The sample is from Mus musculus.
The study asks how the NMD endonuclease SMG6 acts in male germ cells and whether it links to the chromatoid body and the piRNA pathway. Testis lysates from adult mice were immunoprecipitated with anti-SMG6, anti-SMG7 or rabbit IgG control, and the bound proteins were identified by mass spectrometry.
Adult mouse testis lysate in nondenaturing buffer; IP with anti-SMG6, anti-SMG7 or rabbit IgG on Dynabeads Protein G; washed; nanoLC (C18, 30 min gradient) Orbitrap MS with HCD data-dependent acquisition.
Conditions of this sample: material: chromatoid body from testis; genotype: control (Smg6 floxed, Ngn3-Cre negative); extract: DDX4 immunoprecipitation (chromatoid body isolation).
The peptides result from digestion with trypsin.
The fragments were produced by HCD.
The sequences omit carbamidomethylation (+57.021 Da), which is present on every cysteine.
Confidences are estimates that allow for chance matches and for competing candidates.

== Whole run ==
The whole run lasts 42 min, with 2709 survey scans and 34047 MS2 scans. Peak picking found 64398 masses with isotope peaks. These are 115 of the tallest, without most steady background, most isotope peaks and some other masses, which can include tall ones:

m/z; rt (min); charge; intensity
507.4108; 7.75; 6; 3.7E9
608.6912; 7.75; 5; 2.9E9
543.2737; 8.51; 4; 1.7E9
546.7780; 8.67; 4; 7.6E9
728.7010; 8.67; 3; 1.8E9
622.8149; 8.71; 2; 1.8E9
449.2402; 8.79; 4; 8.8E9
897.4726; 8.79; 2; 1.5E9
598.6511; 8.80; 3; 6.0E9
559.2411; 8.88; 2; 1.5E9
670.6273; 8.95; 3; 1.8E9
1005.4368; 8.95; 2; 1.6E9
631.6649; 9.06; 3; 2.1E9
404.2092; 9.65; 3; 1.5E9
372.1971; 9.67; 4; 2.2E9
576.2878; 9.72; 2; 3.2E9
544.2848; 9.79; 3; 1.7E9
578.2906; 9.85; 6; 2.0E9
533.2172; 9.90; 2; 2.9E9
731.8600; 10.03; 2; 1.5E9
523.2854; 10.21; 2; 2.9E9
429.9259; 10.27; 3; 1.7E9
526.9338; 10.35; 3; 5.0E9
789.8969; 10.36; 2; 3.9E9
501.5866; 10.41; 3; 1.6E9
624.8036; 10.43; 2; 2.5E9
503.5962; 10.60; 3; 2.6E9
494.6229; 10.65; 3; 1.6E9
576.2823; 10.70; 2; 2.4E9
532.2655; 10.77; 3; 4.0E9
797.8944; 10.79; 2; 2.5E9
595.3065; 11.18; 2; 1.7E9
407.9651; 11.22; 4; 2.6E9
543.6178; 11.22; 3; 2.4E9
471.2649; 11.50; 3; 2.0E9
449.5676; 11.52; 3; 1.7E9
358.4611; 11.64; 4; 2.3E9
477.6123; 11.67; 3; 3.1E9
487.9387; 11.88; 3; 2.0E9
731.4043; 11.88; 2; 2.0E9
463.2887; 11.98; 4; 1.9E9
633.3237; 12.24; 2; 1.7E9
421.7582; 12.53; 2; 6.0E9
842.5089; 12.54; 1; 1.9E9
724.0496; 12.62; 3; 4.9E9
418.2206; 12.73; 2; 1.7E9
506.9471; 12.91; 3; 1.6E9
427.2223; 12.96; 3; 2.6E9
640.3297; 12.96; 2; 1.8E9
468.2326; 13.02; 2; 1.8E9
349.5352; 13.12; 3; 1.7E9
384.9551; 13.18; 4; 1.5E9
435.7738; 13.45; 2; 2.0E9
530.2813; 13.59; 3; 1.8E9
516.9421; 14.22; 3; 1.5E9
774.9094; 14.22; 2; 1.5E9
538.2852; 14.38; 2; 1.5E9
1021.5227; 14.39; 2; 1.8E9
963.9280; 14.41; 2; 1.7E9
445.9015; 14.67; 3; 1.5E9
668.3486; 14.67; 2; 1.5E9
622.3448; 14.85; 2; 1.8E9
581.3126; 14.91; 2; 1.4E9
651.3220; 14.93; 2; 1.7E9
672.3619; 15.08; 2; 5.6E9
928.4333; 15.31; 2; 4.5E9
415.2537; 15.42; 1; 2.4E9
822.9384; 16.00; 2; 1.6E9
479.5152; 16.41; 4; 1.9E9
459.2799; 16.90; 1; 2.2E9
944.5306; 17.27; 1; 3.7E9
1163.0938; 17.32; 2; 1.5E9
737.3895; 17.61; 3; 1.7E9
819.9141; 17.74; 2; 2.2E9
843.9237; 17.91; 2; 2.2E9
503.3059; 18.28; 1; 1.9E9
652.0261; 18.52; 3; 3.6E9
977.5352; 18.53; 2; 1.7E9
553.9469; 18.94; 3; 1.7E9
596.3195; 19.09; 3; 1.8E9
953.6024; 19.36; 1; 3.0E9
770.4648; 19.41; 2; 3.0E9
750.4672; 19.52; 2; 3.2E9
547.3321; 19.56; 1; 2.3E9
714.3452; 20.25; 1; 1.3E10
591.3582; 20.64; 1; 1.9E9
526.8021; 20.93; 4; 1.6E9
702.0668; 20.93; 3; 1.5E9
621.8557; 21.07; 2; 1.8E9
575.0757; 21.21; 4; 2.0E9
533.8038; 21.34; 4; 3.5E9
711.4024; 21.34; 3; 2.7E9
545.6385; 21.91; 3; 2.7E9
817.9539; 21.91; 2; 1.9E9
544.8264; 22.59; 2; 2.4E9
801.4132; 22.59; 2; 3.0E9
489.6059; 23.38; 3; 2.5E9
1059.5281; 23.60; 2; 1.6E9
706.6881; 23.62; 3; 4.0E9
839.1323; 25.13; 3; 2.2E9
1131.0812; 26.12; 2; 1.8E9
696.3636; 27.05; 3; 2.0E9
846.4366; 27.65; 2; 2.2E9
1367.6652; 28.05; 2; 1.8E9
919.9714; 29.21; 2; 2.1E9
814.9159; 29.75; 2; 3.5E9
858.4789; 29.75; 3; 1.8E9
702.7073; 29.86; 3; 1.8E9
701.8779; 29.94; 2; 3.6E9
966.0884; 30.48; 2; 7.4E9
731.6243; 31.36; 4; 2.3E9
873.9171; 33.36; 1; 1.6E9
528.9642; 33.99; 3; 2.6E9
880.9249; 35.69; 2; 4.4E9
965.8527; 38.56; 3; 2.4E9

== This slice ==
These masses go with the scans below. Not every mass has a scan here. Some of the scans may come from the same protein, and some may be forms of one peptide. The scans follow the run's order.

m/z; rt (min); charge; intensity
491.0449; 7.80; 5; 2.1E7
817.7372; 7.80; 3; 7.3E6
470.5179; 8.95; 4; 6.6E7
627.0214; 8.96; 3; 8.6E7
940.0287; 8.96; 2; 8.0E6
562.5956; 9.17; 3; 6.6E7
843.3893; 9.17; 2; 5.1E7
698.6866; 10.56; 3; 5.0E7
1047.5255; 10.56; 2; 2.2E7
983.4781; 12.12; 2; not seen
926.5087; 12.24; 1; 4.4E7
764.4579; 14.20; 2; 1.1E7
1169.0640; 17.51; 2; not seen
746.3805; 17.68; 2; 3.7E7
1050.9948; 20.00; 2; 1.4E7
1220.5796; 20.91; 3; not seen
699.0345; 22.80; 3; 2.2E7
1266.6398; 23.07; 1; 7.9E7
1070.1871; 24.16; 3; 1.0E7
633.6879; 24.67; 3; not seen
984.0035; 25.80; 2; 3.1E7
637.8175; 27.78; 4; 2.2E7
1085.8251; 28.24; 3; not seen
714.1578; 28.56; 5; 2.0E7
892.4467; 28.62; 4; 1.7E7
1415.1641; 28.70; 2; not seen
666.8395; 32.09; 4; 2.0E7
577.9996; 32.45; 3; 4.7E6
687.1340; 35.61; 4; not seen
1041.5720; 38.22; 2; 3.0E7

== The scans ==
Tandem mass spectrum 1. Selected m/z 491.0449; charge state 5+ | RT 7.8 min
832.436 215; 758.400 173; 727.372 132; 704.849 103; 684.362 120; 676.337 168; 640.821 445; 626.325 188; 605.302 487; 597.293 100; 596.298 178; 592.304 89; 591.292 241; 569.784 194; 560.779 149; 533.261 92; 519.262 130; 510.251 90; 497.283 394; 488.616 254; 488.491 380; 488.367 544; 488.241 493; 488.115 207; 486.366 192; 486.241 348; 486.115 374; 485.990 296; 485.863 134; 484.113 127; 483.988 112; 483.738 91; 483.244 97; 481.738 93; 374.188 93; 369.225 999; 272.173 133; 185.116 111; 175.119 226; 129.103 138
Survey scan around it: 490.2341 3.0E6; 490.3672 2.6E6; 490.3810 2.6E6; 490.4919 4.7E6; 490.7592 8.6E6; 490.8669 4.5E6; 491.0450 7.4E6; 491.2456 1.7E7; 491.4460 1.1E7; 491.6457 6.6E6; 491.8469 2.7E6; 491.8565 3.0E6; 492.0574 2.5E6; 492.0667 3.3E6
Putative IDs:
1) HRGEKEAAGTTAAAGTGGTTEQPPR: 99%
From: U4/U6.U5 tri-snRNP-associated protein 1 (Sart1, Q9Z315)
Assignments: {"175.119": "y1+", "185.116": "y3++", "272.173": "y2+", "369.225": "y3+", "497.283": "y4+", "510.251": "b10-H2O++", "519.262": "b10++", "560.779": "b11-H2O++", "569.784": "b11++", "596.298": "b12-H2O++", "605.302": "b12++", "626.325": "y5+", "640.821": "b13++", "676.337": "b14++", "704.849": "b15++", "727.372": "y6+"}

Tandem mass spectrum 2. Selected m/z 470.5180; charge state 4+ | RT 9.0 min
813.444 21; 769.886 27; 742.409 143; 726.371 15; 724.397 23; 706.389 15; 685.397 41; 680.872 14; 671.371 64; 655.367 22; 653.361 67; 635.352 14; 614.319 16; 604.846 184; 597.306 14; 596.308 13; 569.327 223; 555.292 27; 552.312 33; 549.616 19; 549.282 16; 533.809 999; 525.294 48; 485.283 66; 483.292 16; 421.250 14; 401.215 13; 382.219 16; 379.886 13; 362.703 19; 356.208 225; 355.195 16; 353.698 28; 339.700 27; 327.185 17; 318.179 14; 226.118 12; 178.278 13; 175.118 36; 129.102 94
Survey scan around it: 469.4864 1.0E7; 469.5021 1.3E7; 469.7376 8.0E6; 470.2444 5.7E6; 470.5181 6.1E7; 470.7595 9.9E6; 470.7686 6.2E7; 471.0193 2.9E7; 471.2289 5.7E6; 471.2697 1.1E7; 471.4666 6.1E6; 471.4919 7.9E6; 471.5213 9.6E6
Putative IDs:
1) KPLGSSTAAPQRPIATQR: 99%
From: Microtubule-associated protein RP/EB family member 1 (Mapre1, Q61166)
Assignments: {"175.118": "y1+", "226.118": "int(PQ)", "327.185": "b7-H2O++", "355.195": "int(PLGS)", "356.208": "y9+++", "362.703": "b8-H2O++", "379.886": "y10+++", "382.219": "int(PQR)", "421.250": "y7++", "483.292": "b5+", "485.283": "y8++", "525.294": "y9-NH3++", "533.809": "y9++", "552.312": "b6-H2O+", "569.327": "y10++", "604.846": "y11++", "653.361": "b7-H2O+", "655.367": "y12++", "671.371": "b7+", "685.397": "y6+", "724.397": "b8-H2O+", "742.409": "b8+", "813.444": "b9+"}

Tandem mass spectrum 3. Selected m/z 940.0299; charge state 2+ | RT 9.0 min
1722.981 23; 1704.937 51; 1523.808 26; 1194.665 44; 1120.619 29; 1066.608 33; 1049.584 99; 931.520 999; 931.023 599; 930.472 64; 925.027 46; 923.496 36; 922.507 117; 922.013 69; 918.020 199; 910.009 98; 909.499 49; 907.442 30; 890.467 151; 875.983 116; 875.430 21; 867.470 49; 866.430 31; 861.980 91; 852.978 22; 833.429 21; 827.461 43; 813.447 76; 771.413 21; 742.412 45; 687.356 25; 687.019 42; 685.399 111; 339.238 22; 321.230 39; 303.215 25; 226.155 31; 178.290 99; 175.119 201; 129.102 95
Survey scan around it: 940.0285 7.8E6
The same neutral mass as scan 2, in a different charge state and at about the same time. Shared peaks include scan 2's b8+, b9+, y1+ and y6+.
Putative IDs:
1) KPLGSSTAAPQRPIATQR: 90%
From: Microtubule-associated protein RP/EB family member 1 (Mapre1, Q61166)
Assignments: {"175.119": "y1+", "226.155": "b2+", "321.230": "b3-H2O+", "339.238": "b3+", "685.399": "y6+", "742.412": "b8+", "813.447": "b9+", "827.461": "y16++", "852.978": "b17++", "867.470": "y17-NH3++", "875.983": "y17++", "931.023": "prec-H2O++", "931.520": "prec-NH3++", "1049.584": "y9-NH3+", "1066.608": "y9+", "1120.619": "y10-NH3+", "1194.665": "b12+", "1523.808": "y15-NH3+", "1704.937": "b17+"}

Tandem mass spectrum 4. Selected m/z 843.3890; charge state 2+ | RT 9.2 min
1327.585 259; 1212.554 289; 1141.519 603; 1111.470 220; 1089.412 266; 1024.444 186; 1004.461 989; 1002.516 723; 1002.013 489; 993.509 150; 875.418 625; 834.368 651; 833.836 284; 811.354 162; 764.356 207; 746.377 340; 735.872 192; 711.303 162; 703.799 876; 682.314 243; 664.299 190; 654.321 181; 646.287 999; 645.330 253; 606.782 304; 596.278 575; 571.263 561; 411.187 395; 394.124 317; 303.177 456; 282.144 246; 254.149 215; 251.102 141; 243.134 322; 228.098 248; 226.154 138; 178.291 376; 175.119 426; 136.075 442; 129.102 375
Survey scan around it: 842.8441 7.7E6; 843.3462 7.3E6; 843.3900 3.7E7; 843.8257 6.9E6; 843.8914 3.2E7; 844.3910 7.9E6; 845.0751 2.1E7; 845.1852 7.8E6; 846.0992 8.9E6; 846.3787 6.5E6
Putative IDs:
1) ASSLDAHEETGGVEQR: 99%
From: Serine/threonine-protein phosphatase 4 regulatory subunit 1 (Ppp4r1, Q8K2V1)
Assignments: {"175.119": "y1+", "228.098": "b3-H2O+", "303.177": "y2+", "571.263": "y10++", "606.782": "y11++", "645.330": "y6+", "654.321": "a7+", "664.299": "y12++", "682.314": "b7+", "746.377": "y7+", "764.356": "y14++", "811.354": "b8+", "875.418": "y8+", "1004.461": "y9+", "1141.519": "y10+", "1212.554": "y11+", "1327.585": "y12+"}

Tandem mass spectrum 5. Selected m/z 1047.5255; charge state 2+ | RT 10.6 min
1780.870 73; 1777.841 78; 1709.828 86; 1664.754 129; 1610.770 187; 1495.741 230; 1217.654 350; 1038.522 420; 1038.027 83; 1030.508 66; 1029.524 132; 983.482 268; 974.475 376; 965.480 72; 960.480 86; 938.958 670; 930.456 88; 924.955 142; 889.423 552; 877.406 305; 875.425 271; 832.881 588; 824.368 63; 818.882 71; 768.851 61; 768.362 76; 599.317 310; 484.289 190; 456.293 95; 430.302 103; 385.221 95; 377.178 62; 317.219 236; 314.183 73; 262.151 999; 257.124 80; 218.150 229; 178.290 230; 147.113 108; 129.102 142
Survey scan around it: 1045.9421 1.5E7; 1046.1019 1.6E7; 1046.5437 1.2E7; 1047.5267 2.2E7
Putative IDs:
1) KGQAVDYDGSRTQEEIVAK: 99%
From: Protein disulfide-isomerase A4 (Pdia4, P08003)
Assignments: {"129.102": "y1-H2O+", "147.113": "y1+", "218.150": "y2+", "257.124": "int(GQA)", "314.183": "b3+", "317.219": "y3+", "385.221": "b4+", "430.302": "y4+", "456.293": "a5+", "484.289": "b5+", "599.317": "b6+", "768.362": "b14++", "824.368": "b15-NH3++", "832.881": "b15++", "877.406": "b8+", "889.423": "b16++", "938.958": "b17++", "965.480": "b18-H2O++", "974.475": "b18++", "983.482": "y18++", "1038.522": "prec-H2O++", "1217.654": "y11+", "1495.741": "y13+", "1610.770": "y14+", "1664.754": "b15+", "1709.828": "y15+", "1777.841": "b16+", "1780.870": "y16+"}

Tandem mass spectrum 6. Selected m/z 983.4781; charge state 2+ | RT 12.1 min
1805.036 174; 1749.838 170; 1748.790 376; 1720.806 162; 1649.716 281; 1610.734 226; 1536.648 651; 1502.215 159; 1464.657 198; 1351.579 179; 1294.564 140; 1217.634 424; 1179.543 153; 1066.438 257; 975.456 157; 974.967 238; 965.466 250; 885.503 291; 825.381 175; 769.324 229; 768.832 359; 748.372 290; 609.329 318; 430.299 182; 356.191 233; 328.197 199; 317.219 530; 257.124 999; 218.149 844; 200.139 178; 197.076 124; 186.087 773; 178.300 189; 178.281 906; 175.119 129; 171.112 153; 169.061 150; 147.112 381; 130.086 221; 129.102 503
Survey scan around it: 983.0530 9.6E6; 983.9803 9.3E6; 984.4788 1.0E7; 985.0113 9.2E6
Against scan 5, this peptide measures about 128.09 Da lighter. Recurring here: scan 5's y1+, y2+, y3+, y4+ and y11+. Moved by the same mass, divided by the ion's charge: that scan's b3+ to 186.087 (b2+ here), b4+ to 257.124 (b3+ here), b5+ to 356.191 (b4+ here), b15+ to 1536.648 (b14+ here), b15++ to 768.832 (b14++ here).
Putative IDs:
1) GQAVDYDGSRTQEEIVAK: 99%
From: Protein disulfide-isomerase A4 (Pdia4, P08003)
Assignments: {"129.102": "y1-H2O+", "130.086": "y1-NH3+", "147.112": "y1+", "169.061": "b2-NH3+", "171.112": "int(AV)", "186.087": "b2+", "200.139": "y2-H2O+", "218.149": "y2+", "257.124": "b3+", "317.219": "y3+", "328.197": "a4+", "356.191": "b4+", "430.299": "y4+", "609.329": "y11++", "748.372": "y13++", "768.832": "b14++", "825.381": "b15++", "974.967": "prec-NH3++", "1217.634": "y11+", "1536.648": "b14+", "1610.734": "y14+", "1649.716": "b15+", "1720.806": "a16+", "1748.790": "b16+"}

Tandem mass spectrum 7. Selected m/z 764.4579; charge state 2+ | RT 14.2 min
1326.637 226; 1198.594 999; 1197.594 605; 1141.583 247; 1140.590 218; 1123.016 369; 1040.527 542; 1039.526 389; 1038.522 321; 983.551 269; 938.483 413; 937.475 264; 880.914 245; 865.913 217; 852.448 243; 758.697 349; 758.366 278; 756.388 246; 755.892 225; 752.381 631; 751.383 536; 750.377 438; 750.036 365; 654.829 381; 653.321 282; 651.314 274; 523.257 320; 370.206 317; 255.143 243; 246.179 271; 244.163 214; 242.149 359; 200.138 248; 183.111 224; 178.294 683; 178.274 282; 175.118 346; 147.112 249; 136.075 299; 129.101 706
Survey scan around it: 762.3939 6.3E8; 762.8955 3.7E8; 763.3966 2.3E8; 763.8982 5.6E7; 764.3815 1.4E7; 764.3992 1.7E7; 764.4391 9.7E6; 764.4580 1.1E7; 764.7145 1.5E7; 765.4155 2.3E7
Putative IDs:
1) IQQILKDSLKDVK: 90%
From: Dynein light chain Tctex-type protein 2 (Dynlt2, P11985)
Assignments: {"129.101": "y1-H2O+", "147.112": "y1+", "242.149": "b2+", "246.179": "y2+", "370.206": "b3+"}

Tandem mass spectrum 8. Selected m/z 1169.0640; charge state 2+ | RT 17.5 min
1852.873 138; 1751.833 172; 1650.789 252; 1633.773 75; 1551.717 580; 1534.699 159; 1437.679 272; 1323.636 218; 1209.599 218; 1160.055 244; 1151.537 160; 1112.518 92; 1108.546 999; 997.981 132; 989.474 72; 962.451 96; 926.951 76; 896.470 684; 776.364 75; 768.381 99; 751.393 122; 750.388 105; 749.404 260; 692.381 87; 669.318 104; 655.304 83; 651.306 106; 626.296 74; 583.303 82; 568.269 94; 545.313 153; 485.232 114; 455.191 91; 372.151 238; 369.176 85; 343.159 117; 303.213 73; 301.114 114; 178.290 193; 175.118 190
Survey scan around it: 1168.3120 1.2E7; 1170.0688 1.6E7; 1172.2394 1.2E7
Putative IDs:
1) IGGDAATTVNNNTPDFGFGGQKR: 99%
From: Far upstream element-binding protein 2 (Khsrp, Q3U0V1)
Assignments: {"175.118": "y1+", "301.114": "int(GGDA)", "303.213": "y2+", "343.159": "b4+", "485.232": "b6+", "545.313": "y5+", "568.269": "b7-H2O+", "669.318": "b8-H2O+", "692.381": "y6+", "749.404": "y7+", "768.381": "b9-H2O+", "776.364": "y14++", "896.470": "y8+", "926.951": "y17++", "989.474": "y19-NH3++", "997.981": "y19++", "1108.546": "y10+", "1112.518": "y22++", "1160.055": "prec-H2O++", "1209.599": "y11+", "1323.636": "y12+", "1437.679": "y13+", "1534.699": "y14-NH3+", "1551.717": "y14+", "1633.773": "y15-NH3+", "1650.789": "y15+", "1751.833": "y16+", "1852.873": "y17+"}

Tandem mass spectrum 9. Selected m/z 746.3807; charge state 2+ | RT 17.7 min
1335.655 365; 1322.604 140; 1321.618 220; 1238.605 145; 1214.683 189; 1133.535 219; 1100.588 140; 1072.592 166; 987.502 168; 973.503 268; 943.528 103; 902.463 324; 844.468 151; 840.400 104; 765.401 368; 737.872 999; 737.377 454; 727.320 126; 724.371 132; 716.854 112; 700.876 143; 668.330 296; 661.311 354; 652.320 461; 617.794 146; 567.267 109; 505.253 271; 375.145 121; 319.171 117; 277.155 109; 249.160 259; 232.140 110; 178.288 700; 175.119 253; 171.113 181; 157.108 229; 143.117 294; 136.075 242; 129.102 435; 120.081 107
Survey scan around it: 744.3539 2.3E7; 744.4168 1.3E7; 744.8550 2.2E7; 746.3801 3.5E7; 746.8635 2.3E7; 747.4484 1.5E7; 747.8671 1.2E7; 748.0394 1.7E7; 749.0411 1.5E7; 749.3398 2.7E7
Putative IDs:
1) RPPTIVCYICGR: 99%
From: RIKEN cDNA 1700034E13 gene (1700034E13Rik, Q9D2T6)
Assignments: {"136.075": "Imm-Y", "157.108": "y1-H2O+", "175.119": "y1+", "232.140": "y2+", "375.145": "y3-NH3+", "505.253": "y4+", "668.330": "y5+", "737.377": "prec-H2O++", "737.872": "prec-NH3++", "987.502": "b8+", "1072.592": "a9+", "1100.588": "b9+", "1238.605": "y10+", "1335.655": "y11+"}

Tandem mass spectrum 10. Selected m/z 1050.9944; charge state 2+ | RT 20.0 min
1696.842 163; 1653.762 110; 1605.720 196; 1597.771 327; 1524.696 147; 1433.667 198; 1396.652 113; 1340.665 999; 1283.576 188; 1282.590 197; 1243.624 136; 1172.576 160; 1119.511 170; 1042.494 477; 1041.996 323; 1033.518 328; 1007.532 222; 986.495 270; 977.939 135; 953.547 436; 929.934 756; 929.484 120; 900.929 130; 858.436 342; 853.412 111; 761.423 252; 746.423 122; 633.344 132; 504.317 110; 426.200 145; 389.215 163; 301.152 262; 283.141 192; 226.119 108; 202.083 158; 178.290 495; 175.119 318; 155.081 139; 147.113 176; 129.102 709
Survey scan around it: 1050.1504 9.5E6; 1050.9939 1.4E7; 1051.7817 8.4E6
Putative IDs:
1) KNPGVGN(deam)GDDEAAELMQQVK: 85%
2) NSVFQEIYHEREEYEK as its M+1 isotope: 5%
More than one sequence is compatible with the scan.
From: Microtubule-associated protein RP/EB family member 1 (Mapre1, Q61166)
Assignments (best match): {"129.102": "y1-H2O+", "147.113": "y1+", "226.119": "b2-NH3+", "426.200": "int(PGVGN(deam))", "633.344": "y5+", "746.423": "y6+", "858.436": "y7-NH3+", "929.484": "y8-NH3+", "929.934": "y18++", "977.939": "b19++", "1041.996": "prec-H2O++", "1042.494": "prec-NH3++", "1243.624": "y11-H2O+", "1433.667": "y13+", "1605.720": "y15+"}

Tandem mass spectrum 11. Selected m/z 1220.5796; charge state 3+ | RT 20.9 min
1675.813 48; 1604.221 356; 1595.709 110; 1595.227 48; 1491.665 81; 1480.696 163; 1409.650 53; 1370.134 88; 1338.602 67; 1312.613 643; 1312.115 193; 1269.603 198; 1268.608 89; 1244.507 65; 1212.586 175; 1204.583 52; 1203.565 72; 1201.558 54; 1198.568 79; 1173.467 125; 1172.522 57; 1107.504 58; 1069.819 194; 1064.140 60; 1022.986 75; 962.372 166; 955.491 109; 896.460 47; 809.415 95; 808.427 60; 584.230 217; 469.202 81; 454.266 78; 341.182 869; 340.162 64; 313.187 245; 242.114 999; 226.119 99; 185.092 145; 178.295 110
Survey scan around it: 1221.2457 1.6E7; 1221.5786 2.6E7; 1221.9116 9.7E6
Putative IDs:
1) (ac)-AAGVLPQNEDPYSTLVNSSGHAAHMDENSGRPAPK: 90%
From: Protein tyrosine phosphatase domain-containing protein 1 (Ptpdc1, Q6NZK8)
Assignments: {"185.092": "b2+", "226.119": "int(PQ)", "242.114": "b3+", "313.187": "y6++", "340.162": "int(PQN)", "341.182": "b4+", "454.266": "b5+", "469.202": "int(PQNE)", "584.230": "int(PQNED)", "808.427": "y8-H2O+", "809.415": "y8-NH3+", "955.491": "y9+", "1201.558": "y11+", "1312.115": "y25++", "1338.602": "y12+", "1409.650": "y13+", "1480.696": "y14+", "1595.227": "y30-NH3++"}

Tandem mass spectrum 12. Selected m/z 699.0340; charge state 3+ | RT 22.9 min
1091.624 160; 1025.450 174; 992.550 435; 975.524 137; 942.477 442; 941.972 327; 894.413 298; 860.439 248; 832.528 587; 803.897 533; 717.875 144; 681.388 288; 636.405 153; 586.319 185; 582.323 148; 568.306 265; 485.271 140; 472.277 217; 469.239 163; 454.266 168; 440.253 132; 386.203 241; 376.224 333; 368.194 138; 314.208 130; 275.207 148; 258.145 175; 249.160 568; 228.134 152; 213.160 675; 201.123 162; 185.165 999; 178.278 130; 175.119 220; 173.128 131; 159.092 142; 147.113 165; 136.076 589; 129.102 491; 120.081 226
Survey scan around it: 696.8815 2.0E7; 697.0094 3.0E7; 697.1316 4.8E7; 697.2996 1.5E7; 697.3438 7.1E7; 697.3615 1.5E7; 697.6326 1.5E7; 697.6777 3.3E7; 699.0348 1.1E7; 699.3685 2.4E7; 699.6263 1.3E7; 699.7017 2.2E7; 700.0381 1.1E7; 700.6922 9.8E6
Putative IDs:
1) IVYIGDGGNDVCPVTFLKK: 99%
From: Pyridoxal phosphate phosphatase PHOSPHO2 (Phospho2, Q9D9M5)
Assignments: {"120.081": "Imm-F", "129.102": "y1-H2O+", "136.076": "Imm-Y", "147.113": "y1+", "173.128": "int(VT-CO)", "185.165": "a2+", "201.123": "int(VT)", "213.160": "b2+", "275.207": "y2+", "376.224": "b3+", "636.405": "y5+", "717.875": "y13++", "803.897": "y15++", "832.528": "y7+", "860.439": "y16++", "941.972": "y17++", "942.477": "y17++ isotope", "975.524": "y8-NH3+", "992.550": "y8+", "1091.624": "y9+"}

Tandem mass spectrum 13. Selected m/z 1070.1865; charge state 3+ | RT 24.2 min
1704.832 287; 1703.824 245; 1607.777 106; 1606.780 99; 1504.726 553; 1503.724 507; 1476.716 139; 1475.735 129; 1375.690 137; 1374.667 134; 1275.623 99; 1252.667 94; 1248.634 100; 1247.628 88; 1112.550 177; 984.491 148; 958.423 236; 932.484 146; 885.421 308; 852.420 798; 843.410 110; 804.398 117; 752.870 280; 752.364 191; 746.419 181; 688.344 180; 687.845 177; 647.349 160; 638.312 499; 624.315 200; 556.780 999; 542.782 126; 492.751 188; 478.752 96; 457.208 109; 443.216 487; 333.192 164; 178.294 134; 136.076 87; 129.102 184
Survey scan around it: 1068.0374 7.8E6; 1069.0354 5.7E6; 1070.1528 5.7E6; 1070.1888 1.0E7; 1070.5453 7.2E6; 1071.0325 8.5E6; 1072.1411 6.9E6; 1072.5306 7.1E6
Putative IDs:
1) LRESFHDVQYVEPPFDDSIADVGKEWK as its M+2 isotope: 90%
From: Dynein light chain Tctex-type protein 2 (Dynlt2, P11985)
Assignments: {"129.102": "y1-H2O+", "136.076": "Imm-Y", "333.192": "y2+", "443.216": "b7++", "457.208": "int(PPFD)", "492.751": "b8++", "556.780": "b9++", "624.315": "y11++", "638.312": "b10++", "647.349": "y5+", "687.845": "b11++", "688.344": "b11++ isotope", "746.419": "y6+", "752.364": "b12++", "752.870": "b12++ isotope", "843.410": "y15-H2O++", "852.420": "y15++", "885.421": "b7+", "932.484": "y8+", "984.491": "b8+", "1112.550": "b9+", "1247.628": "y11+", "1248.634": "y11+ isotope", "1275.623": "b10+", "1374.667": "b11+", "1475.735": "a12+", "1503.724": "b12+", "1504.726": "b12+ isotope", "1606.780": "y14+", "1607.777": "y14+ isotope", "1703.824": "y15+", "1704.832": "y15+ isotope"}

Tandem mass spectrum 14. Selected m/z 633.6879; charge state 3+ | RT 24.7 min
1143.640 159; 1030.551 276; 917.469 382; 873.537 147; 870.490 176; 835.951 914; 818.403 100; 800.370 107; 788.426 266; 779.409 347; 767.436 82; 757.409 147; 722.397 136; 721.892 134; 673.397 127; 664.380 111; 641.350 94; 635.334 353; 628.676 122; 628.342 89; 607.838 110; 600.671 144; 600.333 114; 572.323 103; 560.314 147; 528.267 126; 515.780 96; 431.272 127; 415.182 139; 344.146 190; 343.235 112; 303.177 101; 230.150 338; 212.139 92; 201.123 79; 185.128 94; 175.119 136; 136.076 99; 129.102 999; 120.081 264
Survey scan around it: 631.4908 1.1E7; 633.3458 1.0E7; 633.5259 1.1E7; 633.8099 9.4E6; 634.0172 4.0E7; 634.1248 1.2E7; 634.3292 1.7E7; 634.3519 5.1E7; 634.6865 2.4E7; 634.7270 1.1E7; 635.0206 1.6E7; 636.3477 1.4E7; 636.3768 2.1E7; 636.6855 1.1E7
Putative IDs:
1) TSQAALLALLEQ(deam)ELIER: 85%
2) anything else: 15%
From: Serine/threonine-protein phosphatase 4 regulatory subunit 1 (Ppp4r1, Q8K2V1)
Assignments: {"175.119": "y1+", "515.780": "y8++", "572.323": "y9++", "607.838": "y10++", "664.380": "y11++", "788.426": "y6+", "917.469": "y7+", "1030.551": "y8+", "1143.640": "y9+"}

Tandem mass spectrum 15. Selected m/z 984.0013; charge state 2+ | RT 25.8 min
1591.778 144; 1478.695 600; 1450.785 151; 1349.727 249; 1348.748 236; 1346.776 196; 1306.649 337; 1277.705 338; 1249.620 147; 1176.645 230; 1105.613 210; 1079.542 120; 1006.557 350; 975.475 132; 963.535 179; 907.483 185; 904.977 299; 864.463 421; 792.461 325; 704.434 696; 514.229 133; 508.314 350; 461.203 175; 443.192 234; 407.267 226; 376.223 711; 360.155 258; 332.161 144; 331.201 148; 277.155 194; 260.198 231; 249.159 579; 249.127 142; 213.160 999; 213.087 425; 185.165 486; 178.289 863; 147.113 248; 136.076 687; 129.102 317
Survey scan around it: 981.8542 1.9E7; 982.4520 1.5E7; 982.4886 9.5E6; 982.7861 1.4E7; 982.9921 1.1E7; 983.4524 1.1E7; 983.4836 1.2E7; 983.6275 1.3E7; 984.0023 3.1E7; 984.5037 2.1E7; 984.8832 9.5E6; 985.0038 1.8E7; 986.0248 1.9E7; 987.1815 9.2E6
Compared with scan 12, this peptide measures about 128.09 Da lighter. Shared peaks include that scan's b2+, b3+ and y1+. Shifted by that mass: scan 12's y5+ to 508.314 (y4+ here), y7+ to 704.434 (y6+ here), y8+ to 864.463 (y7+ here), y9+ to 963.535 (y8+ here).
Putative IDs:
1) IVYIGDGGNDVCPVTFLK: 99%
From: Pyridoxal phosphate phosphatase PHOSPHO2 (Phospho2, Q9D9M5)
Assignments: {"129.102": "y1-H2O+", "136.076": "Imm-Y", "147.113": "y1+", "185.165": "a2+", "213.160": "b2+", "249.159": "int(YI-CO)", "260.198": "y2+", "277.155": "int(YI)", "376.223": "b3+", "407.267": "y3+", "508.314": "y4+", "704.434": "y6+", "864.463": "y7+", "963.535": "y8+", "1249.620": "y11+", "1306.649": "y12+", "1478.695": "y14+", "1591.778": "y15+"}

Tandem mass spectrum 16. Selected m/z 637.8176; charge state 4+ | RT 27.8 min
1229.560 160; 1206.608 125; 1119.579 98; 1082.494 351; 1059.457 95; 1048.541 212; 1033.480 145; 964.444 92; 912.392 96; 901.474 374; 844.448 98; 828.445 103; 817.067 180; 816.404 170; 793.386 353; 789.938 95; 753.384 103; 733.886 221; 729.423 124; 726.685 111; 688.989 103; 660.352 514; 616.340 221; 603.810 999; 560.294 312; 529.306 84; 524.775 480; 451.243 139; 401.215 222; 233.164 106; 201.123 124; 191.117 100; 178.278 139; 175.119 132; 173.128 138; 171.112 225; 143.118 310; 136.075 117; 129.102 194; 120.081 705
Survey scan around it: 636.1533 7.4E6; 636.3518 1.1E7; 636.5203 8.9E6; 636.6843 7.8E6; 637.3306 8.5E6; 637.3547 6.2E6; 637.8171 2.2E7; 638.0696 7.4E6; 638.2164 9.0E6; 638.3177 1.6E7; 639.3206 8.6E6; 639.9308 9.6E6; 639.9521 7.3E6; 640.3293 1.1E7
Putative IDs:
1) VASILHDDCAFLSAFGDLSKPER: 99%
From: Endoplasmic reticulum resident protein 44 (Erp44, Q9D1Q6)
Assignments: {"120.081": "Imm-F", "143.118": "a2+", "171.112": "b2+", "173.128": "int(SI-CO)", "175.119": "y1+", "201.123": "int(SI)", "401.215": "y3+", "451.243": "y8++", "524.775": "y9++", "529.306": "y4+", "560.294": "y10++", "603.810": "y11++", "616.340": "y5+", "660.352": "y12++", "688.989": "y18+++", "726.685": "y19+++", "729.423": "y6+", "733.886": "y13++", "793.386": "y21+++", "817.067": "y22+++", "844.448": "y7+", "901.474": "y8+", "964.444": "y17++", "1048.541": "y9+", "1082.494": "b10+", "1119.579": "y10+", "1206.608": "y11+", "1229.560": "b11+"}

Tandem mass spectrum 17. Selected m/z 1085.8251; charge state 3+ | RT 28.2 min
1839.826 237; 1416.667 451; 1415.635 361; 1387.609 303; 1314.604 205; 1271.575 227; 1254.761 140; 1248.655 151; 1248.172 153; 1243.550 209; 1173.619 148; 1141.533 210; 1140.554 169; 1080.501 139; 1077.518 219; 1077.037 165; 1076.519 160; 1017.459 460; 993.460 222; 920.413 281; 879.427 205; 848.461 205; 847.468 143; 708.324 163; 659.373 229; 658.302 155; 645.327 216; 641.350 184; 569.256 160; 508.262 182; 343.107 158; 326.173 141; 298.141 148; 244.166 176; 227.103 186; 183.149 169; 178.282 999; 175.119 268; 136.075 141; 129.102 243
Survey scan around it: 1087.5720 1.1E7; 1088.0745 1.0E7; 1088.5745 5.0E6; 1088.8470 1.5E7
Putative IDs:
1) SASRPDAGTSSPEATPLDQDMFNSFHFWR as its M+1 isotope: 90%
From: Serine/threonine-protein phosphatase 4 regulatory subunit 1 (Ppp4r1, Q8K2V1)
Assignments: {"175.119": "y1+", "298.141": "int(PEA)", "326.173": "int(PLD)", "508.262": "y3+", "569.256": "int(PLDQD)", "645.327": "y4+", "708.324": "b15++", "879.427": "y6+", "920.413": "y14++", "993.460": "y7+", "1017.459": "b11+", "1140.554": "y8+", "1243.550": "b13+", "1271.575": "y9+", "1314.604": "b14+", "1415.635": "b15+", "1839.826": "y14+"}

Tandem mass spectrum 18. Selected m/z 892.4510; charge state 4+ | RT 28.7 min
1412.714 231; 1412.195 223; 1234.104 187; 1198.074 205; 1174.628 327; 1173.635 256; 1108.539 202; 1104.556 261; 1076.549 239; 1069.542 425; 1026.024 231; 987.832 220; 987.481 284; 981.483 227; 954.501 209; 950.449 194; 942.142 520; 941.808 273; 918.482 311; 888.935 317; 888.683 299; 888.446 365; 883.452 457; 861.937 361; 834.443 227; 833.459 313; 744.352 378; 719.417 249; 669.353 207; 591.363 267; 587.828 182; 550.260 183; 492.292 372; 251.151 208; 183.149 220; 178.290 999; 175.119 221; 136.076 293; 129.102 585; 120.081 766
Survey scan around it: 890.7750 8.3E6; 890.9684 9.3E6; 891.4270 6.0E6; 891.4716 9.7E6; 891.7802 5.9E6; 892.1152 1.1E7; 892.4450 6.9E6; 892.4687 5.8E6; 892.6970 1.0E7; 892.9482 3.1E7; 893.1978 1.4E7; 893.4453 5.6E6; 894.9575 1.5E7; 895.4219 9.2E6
Putative IDs:
1) FSQMLHPIFEEASDVIKEEYPDKNQVVFAR: 90%
From: Endoplasmic reticulum resident protein 44 (Erp44, Q9D1Q6)
Assignments: {"120.081": "Imm-F", "136.076": "Imm-Y", "175.119": "y1+", "251.151": "int(LH)", "492.292": "y4+", "591.363": "y5+", "719.417": "y6+", "744.352": "b6+", "833.459": "y7+", "861.937": "y14++", "918.482": "y15++", "941.808": "y24+++", "942.142": "y24+++ isotope", "954.501": "b8+", "987.481": "y25+++", "1104.556": "y19++", "1173.635": "y10+", "1174.628": "y10+ isotope", "1412.195": "y24++"}

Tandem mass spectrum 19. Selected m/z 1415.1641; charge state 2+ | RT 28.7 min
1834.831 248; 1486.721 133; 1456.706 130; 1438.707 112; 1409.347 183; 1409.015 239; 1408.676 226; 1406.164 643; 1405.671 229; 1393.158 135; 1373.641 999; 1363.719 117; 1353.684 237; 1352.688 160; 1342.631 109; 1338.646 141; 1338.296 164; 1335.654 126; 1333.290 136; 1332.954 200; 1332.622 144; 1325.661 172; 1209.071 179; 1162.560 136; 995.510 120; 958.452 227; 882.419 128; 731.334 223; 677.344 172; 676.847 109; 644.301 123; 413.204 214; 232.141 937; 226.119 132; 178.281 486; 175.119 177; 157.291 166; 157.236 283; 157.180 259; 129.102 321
Putative IDs:
1) SPLDPDSGLLSCTLPNGFGGLSGPEGER: 90%
From: Sentrin-specific protease 3 (Senp3, Q9EP97)
Assignments: {"175.119": "y1+", "413.204": "b4+", "644.301": "y6+", "731.334": "y7+", "882.419": "b9+", "958.452": "y10+", "995.510": "b10+", "1162.560": "y12+", "1209.071": "y24++", "1373.641": "y14+", "1406.164": "prec-H2O++", "1438.707": "b14-H2O+", "1456.706": "b14+", "1486.721": "y15+", "1834.831": "y18+"}

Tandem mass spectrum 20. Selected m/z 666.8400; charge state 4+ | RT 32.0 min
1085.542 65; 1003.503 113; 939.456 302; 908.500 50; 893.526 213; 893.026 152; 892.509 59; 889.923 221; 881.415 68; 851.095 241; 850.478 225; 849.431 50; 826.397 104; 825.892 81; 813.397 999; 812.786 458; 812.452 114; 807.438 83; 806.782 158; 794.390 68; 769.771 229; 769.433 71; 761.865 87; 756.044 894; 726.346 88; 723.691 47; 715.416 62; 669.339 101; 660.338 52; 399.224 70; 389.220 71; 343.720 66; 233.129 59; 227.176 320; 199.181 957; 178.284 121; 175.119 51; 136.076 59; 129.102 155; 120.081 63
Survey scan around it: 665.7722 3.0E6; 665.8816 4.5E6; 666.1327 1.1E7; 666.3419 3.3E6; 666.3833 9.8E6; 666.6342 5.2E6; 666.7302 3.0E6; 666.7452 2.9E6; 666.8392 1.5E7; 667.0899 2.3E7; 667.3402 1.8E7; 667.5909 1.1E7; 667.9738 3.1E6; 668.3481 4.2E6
Putative IDs:
1) IIGDPYKVQQACEMVMDILRER: 99%
From: Far upstream element-binding protein 2 (Khsrp, Q3U0V1)
Assignments: {"136.076": "Imm-Y", "175.119": "y1+", "199.181": "a2+", "227.176": "b2+", "343.720": "y5++", "389.220": "int(PYK)", "399.224": "b4+", "669.339": "y16+++", "723.691": "y17+++", "726.346": "y11++", "756.044": "y18+++", "761.865": "y12++", "794.390": "y19+++", "813.397": "y20+++", "825.892": "y13++", "826.397": "y13++ isotope", "851.095": "y21+++", "881.415": "y14-NH3++", "889.923": "y14++", "939.456": "y15++", "1003.503": "y16++"}

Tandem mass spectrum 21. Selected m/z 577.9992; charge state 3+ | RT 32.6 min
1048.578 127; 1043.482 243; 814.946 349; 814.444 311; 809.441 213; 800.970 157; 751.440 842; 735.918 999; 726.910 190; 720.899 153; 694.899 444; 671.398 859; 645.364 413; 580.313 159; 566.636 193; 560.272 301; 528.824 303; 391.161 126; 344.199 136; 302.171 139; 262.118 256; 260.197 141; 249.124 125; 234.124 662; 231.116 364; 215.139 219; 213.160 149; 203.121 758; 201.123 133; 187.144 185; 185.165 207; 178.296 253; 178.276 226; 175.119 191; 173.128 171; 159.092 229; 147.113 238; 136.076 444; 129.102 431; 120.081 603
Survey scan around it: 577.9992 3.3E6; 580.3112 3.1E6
Putative IDs:
1) MVLVLQQLEDKFLR: 90%
From: Glutathione S-transferase theta-2 (Gstt2, Q61133)
Assignments: {"120.081": "Imm-F", "175.119": "y1+", "203.121": "a2+", "231.116": "b2+", "344.199": "b3+", "580.313": "y9-NH3++", "645.364": "y10++", "694.899": "y11++", "751.440": "y12++", "800.970": "y13++", "1048.578": "y8+"}

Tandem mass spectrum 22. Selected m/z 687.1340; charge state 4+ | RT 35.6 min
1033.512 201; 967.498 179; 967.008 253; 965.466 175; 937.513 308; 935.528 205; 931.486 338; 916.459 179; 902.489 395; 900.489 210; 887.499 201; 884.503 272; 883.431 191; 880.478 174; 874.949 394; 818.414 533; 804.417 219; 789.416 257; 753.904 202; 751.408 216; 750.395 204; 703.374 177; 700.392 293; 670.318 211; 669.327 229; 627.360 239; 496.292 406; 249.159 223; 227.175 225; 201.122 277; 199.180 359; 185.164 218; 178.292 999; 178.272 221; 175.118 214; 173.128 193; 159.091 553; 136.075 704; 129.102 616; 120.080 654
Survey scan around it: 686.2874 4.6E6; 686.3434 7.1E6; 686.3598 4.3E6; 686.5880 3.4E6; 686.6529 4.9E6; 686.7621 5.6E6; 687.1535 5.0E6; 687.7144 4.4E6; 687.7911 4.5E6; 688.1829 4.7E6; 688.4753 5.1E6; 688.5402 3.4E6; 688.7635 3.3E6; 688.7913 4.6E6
Putative IDs:
1) KTSQAALLALLEQELIERFDVETK: 90%
From: Serine/threonine-protein phosphatase 4 regulatory subunit 1 (Ppp4r1, Q8K2V1)
Assignments: {"120.080": "Imm-F", "129.102": "y1-H2O+", "159.091": "b3++", "700.392": "b7+", "753.904": "y12++", "818.414": "y13++", "874.949": "y14++", "884.503": "b9+", "931.486": "y15++", "967.008": "y16++"}

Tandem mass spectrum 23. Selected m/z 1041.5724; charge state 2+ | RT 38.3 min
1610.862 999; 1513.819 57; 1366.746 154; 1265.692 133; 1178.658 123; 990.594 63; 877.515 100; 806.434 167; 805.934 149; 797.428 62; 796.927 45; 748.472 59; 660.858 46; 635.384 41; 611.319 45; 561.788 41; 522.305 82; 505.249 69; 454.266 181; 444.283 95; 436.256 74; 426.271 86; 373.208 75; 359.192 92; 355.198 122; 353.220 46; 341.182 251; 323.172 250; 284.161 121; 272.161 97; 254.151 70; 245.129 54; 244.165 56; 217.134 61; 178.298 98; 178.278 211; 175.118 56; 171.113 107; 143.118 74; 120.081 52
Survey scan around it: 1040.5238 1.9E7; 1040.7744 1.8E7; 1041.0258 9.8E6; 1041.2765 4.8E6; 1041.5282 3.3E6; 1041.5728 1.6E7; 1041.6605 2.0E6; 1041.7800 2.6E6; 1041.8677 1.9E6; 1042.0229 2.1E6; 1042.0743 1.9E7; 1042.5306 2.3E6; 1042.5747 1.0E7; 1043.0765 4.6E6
Putative IDs:
1) AVTSLPFTSGMIELLSFLR: 99%
From: Pyridoxal phosphate phosphatase PHOSPHO2 (Phospho2, Q9D9M5)
Assignments: {"120.081": "Imm-F", "143.118": "a2+", "171.113": "b2+", "175.118": "y1+", "217.134": "int(PF-CO)", "244.165": "a3+", "245.129": "int(PF)", "254.151": "b3-H2O+", "272.161": "b3+", "341.182": "b4-H2O+", "359.192": "b4+", "454.266": "b5-H2O+", "522.305": "y4+", "635.384": "y5+", "748.472": "y6+", "796.927": "y14-H2O++", "797.428": "y14-NH3++", "805.934": "y14++", "806.434": "y14++ isotope", "877.515": "y7+", "990.594": "y8+", "1178.658": "y10+", "1265.692": "y11+", "1366.746": "y12+", "1513.819": "y13+", "1610.862": "y14+"}

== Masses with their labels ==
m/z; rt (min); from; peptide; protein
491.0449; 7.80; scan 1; HRGEKEAAGTTAAAGTGGTTEQPPR; Sart1
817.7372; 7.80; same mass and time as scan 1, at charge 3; HRGEKEAAGTTAAAGTGGTTEQPPR; Sart1
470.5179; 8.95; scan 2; KPLGSSTAAPQRPIATQR; Mapre1
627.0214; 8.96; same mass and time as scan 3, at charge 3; KPLGSSTAAPQRPIATQR; Mapre1
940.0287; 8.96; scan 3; KPLGSSTAAPQRPIATQR; Mapre1
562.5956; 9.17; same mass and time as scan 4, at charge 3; ASSLDAHEETGGVEQR; Ppp4r1
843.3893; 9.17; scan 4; ASSLDAHEETGGVEQR; Ppp4r1
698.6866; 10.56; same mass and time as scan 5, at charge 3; KGQAVDYDGSRTQEEIVAK; Pdia4
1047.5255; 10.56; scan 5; KGQAVDYDGSRTQEEIVAK; Pdia4
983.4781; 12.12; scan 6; GQAVDYDGSRTQEEIVAK; Pdia4
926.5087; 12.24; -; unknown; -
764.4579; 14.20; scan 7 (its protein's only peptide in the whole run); IQQILKDSLKDVK; Dynlt2 (rests on one peptide)
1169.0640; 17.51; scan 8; IGGDAATTVNNNTPDFGFGGQKR; Khsrp
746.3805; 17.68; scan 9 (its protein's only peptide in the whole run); RPPTIVCYICGR; RIKEN cDNA 1700034E13 gene (Q9D2T6) (rests on one peptide)
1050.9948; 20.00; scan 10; KNPGVGN(deam)GDDEAAELMQQVK; Mapre1
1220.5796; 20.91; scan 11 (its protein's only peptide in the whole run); (ac)-AAGVLPQNEDPYSTLVNSSGHAAHMDENSGRPAPK; Ptpdc1 (rests on one peptide)
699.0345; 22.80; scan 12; IVYIGDGGNDVCPVTFLKK; Phospho2
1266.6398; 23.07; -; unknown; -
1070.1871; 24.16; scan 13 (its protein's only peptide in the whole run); LRESFHDVQYVEPPFDDSIADVGKEWK as its M+2 isotope; Dynlt2 (rests on one peptide)
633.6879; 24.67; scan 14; TSQAALLALLEQ(deam)ELIER; Ppp4r1
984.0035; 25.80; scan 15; IVYIGDGGNDVCPVTFLK; Phospho2
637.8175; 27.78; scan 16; VASILHDDCAFLSAFGDLSKPER; Erp44
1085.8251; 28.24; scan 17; SASRPDAGTSSPEATPLDQDMFNSFHFWR as its M+1 isotope; Ppp4r1
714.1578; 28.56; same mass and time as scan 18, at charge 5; FSQMLHPIFEEASDVIKEEYPDKNQVVFAR; Erp44
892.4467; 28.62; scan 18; FSQMLHPIFEEASDVIKEEYPDKNQVVFAR; Erp44
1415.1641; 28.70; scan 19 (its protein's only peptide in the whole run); SPLDPDSGLLSCTLPNGFGGLSGPEGER; Senp3 (rests on one peptide)
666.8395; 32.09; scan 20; IIGDPYKVQQACEMVMDILRER; Khsrp
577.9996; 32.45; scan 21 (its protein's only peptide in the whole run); MVLVLQQLEDKFLR; Gstt2 (rests on one peptide)
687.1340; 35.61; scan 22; KTSQAALLALLEQELIERFDVETK; Ppp4r1
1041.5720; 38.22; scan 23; AVTSLPFTSGMIELLSFLR; Phospho2

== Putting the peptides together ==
- Scans 2, 3 and 10: 2 peptides of Microtubule-associated protein RP/EB family member 1 (Mapre1, Q61166). These scans cover residues 151-168 and 182-201 of its 268 residues.
- Scans 4, 14, 17 and 22: 4 peptides of Serine/threonine-protein phosphatase 4 regulatory subunit 1 (Ppp4r1, Q8K2V1). These scans cover residues 149-172, 433-461 and 537-552 of its 951 residues.
- Scans 5 and 6: 2 peptides of Protein disulfide-isomerase A4 (Pdia4, P08003). These scans cover residues 138-156 of its 638 residues.
- Scans 7 and 13: 2 peptides of Dynein light chain Tctex-type protein 2 (Dynlt2, P11985). These scans cover residues 43-69 and 98-110 of its 191 residues.
- Scans 8 and 20: 2 peptides of Far upstream element-binding protein 2 (Khsrp, Q3U0V1). These scans cover residues 89-111 and 286-307 of its 748 residues.
- Scans 12, 15 and 23: 3 peptides of Pyridoxal phosphate phosphatase PHOSPHO2 (Phospho2, Q9D9M5). These scans cover residues 68-86 and 174-192 of its 241 residues.
- Scans 16 and 18: 2 peptides of Endoplasmic reticulum resident protein 44 (Erp44, Q9D1Q6). These scans cover residues 60-89 and 181-203 of its 406 residues.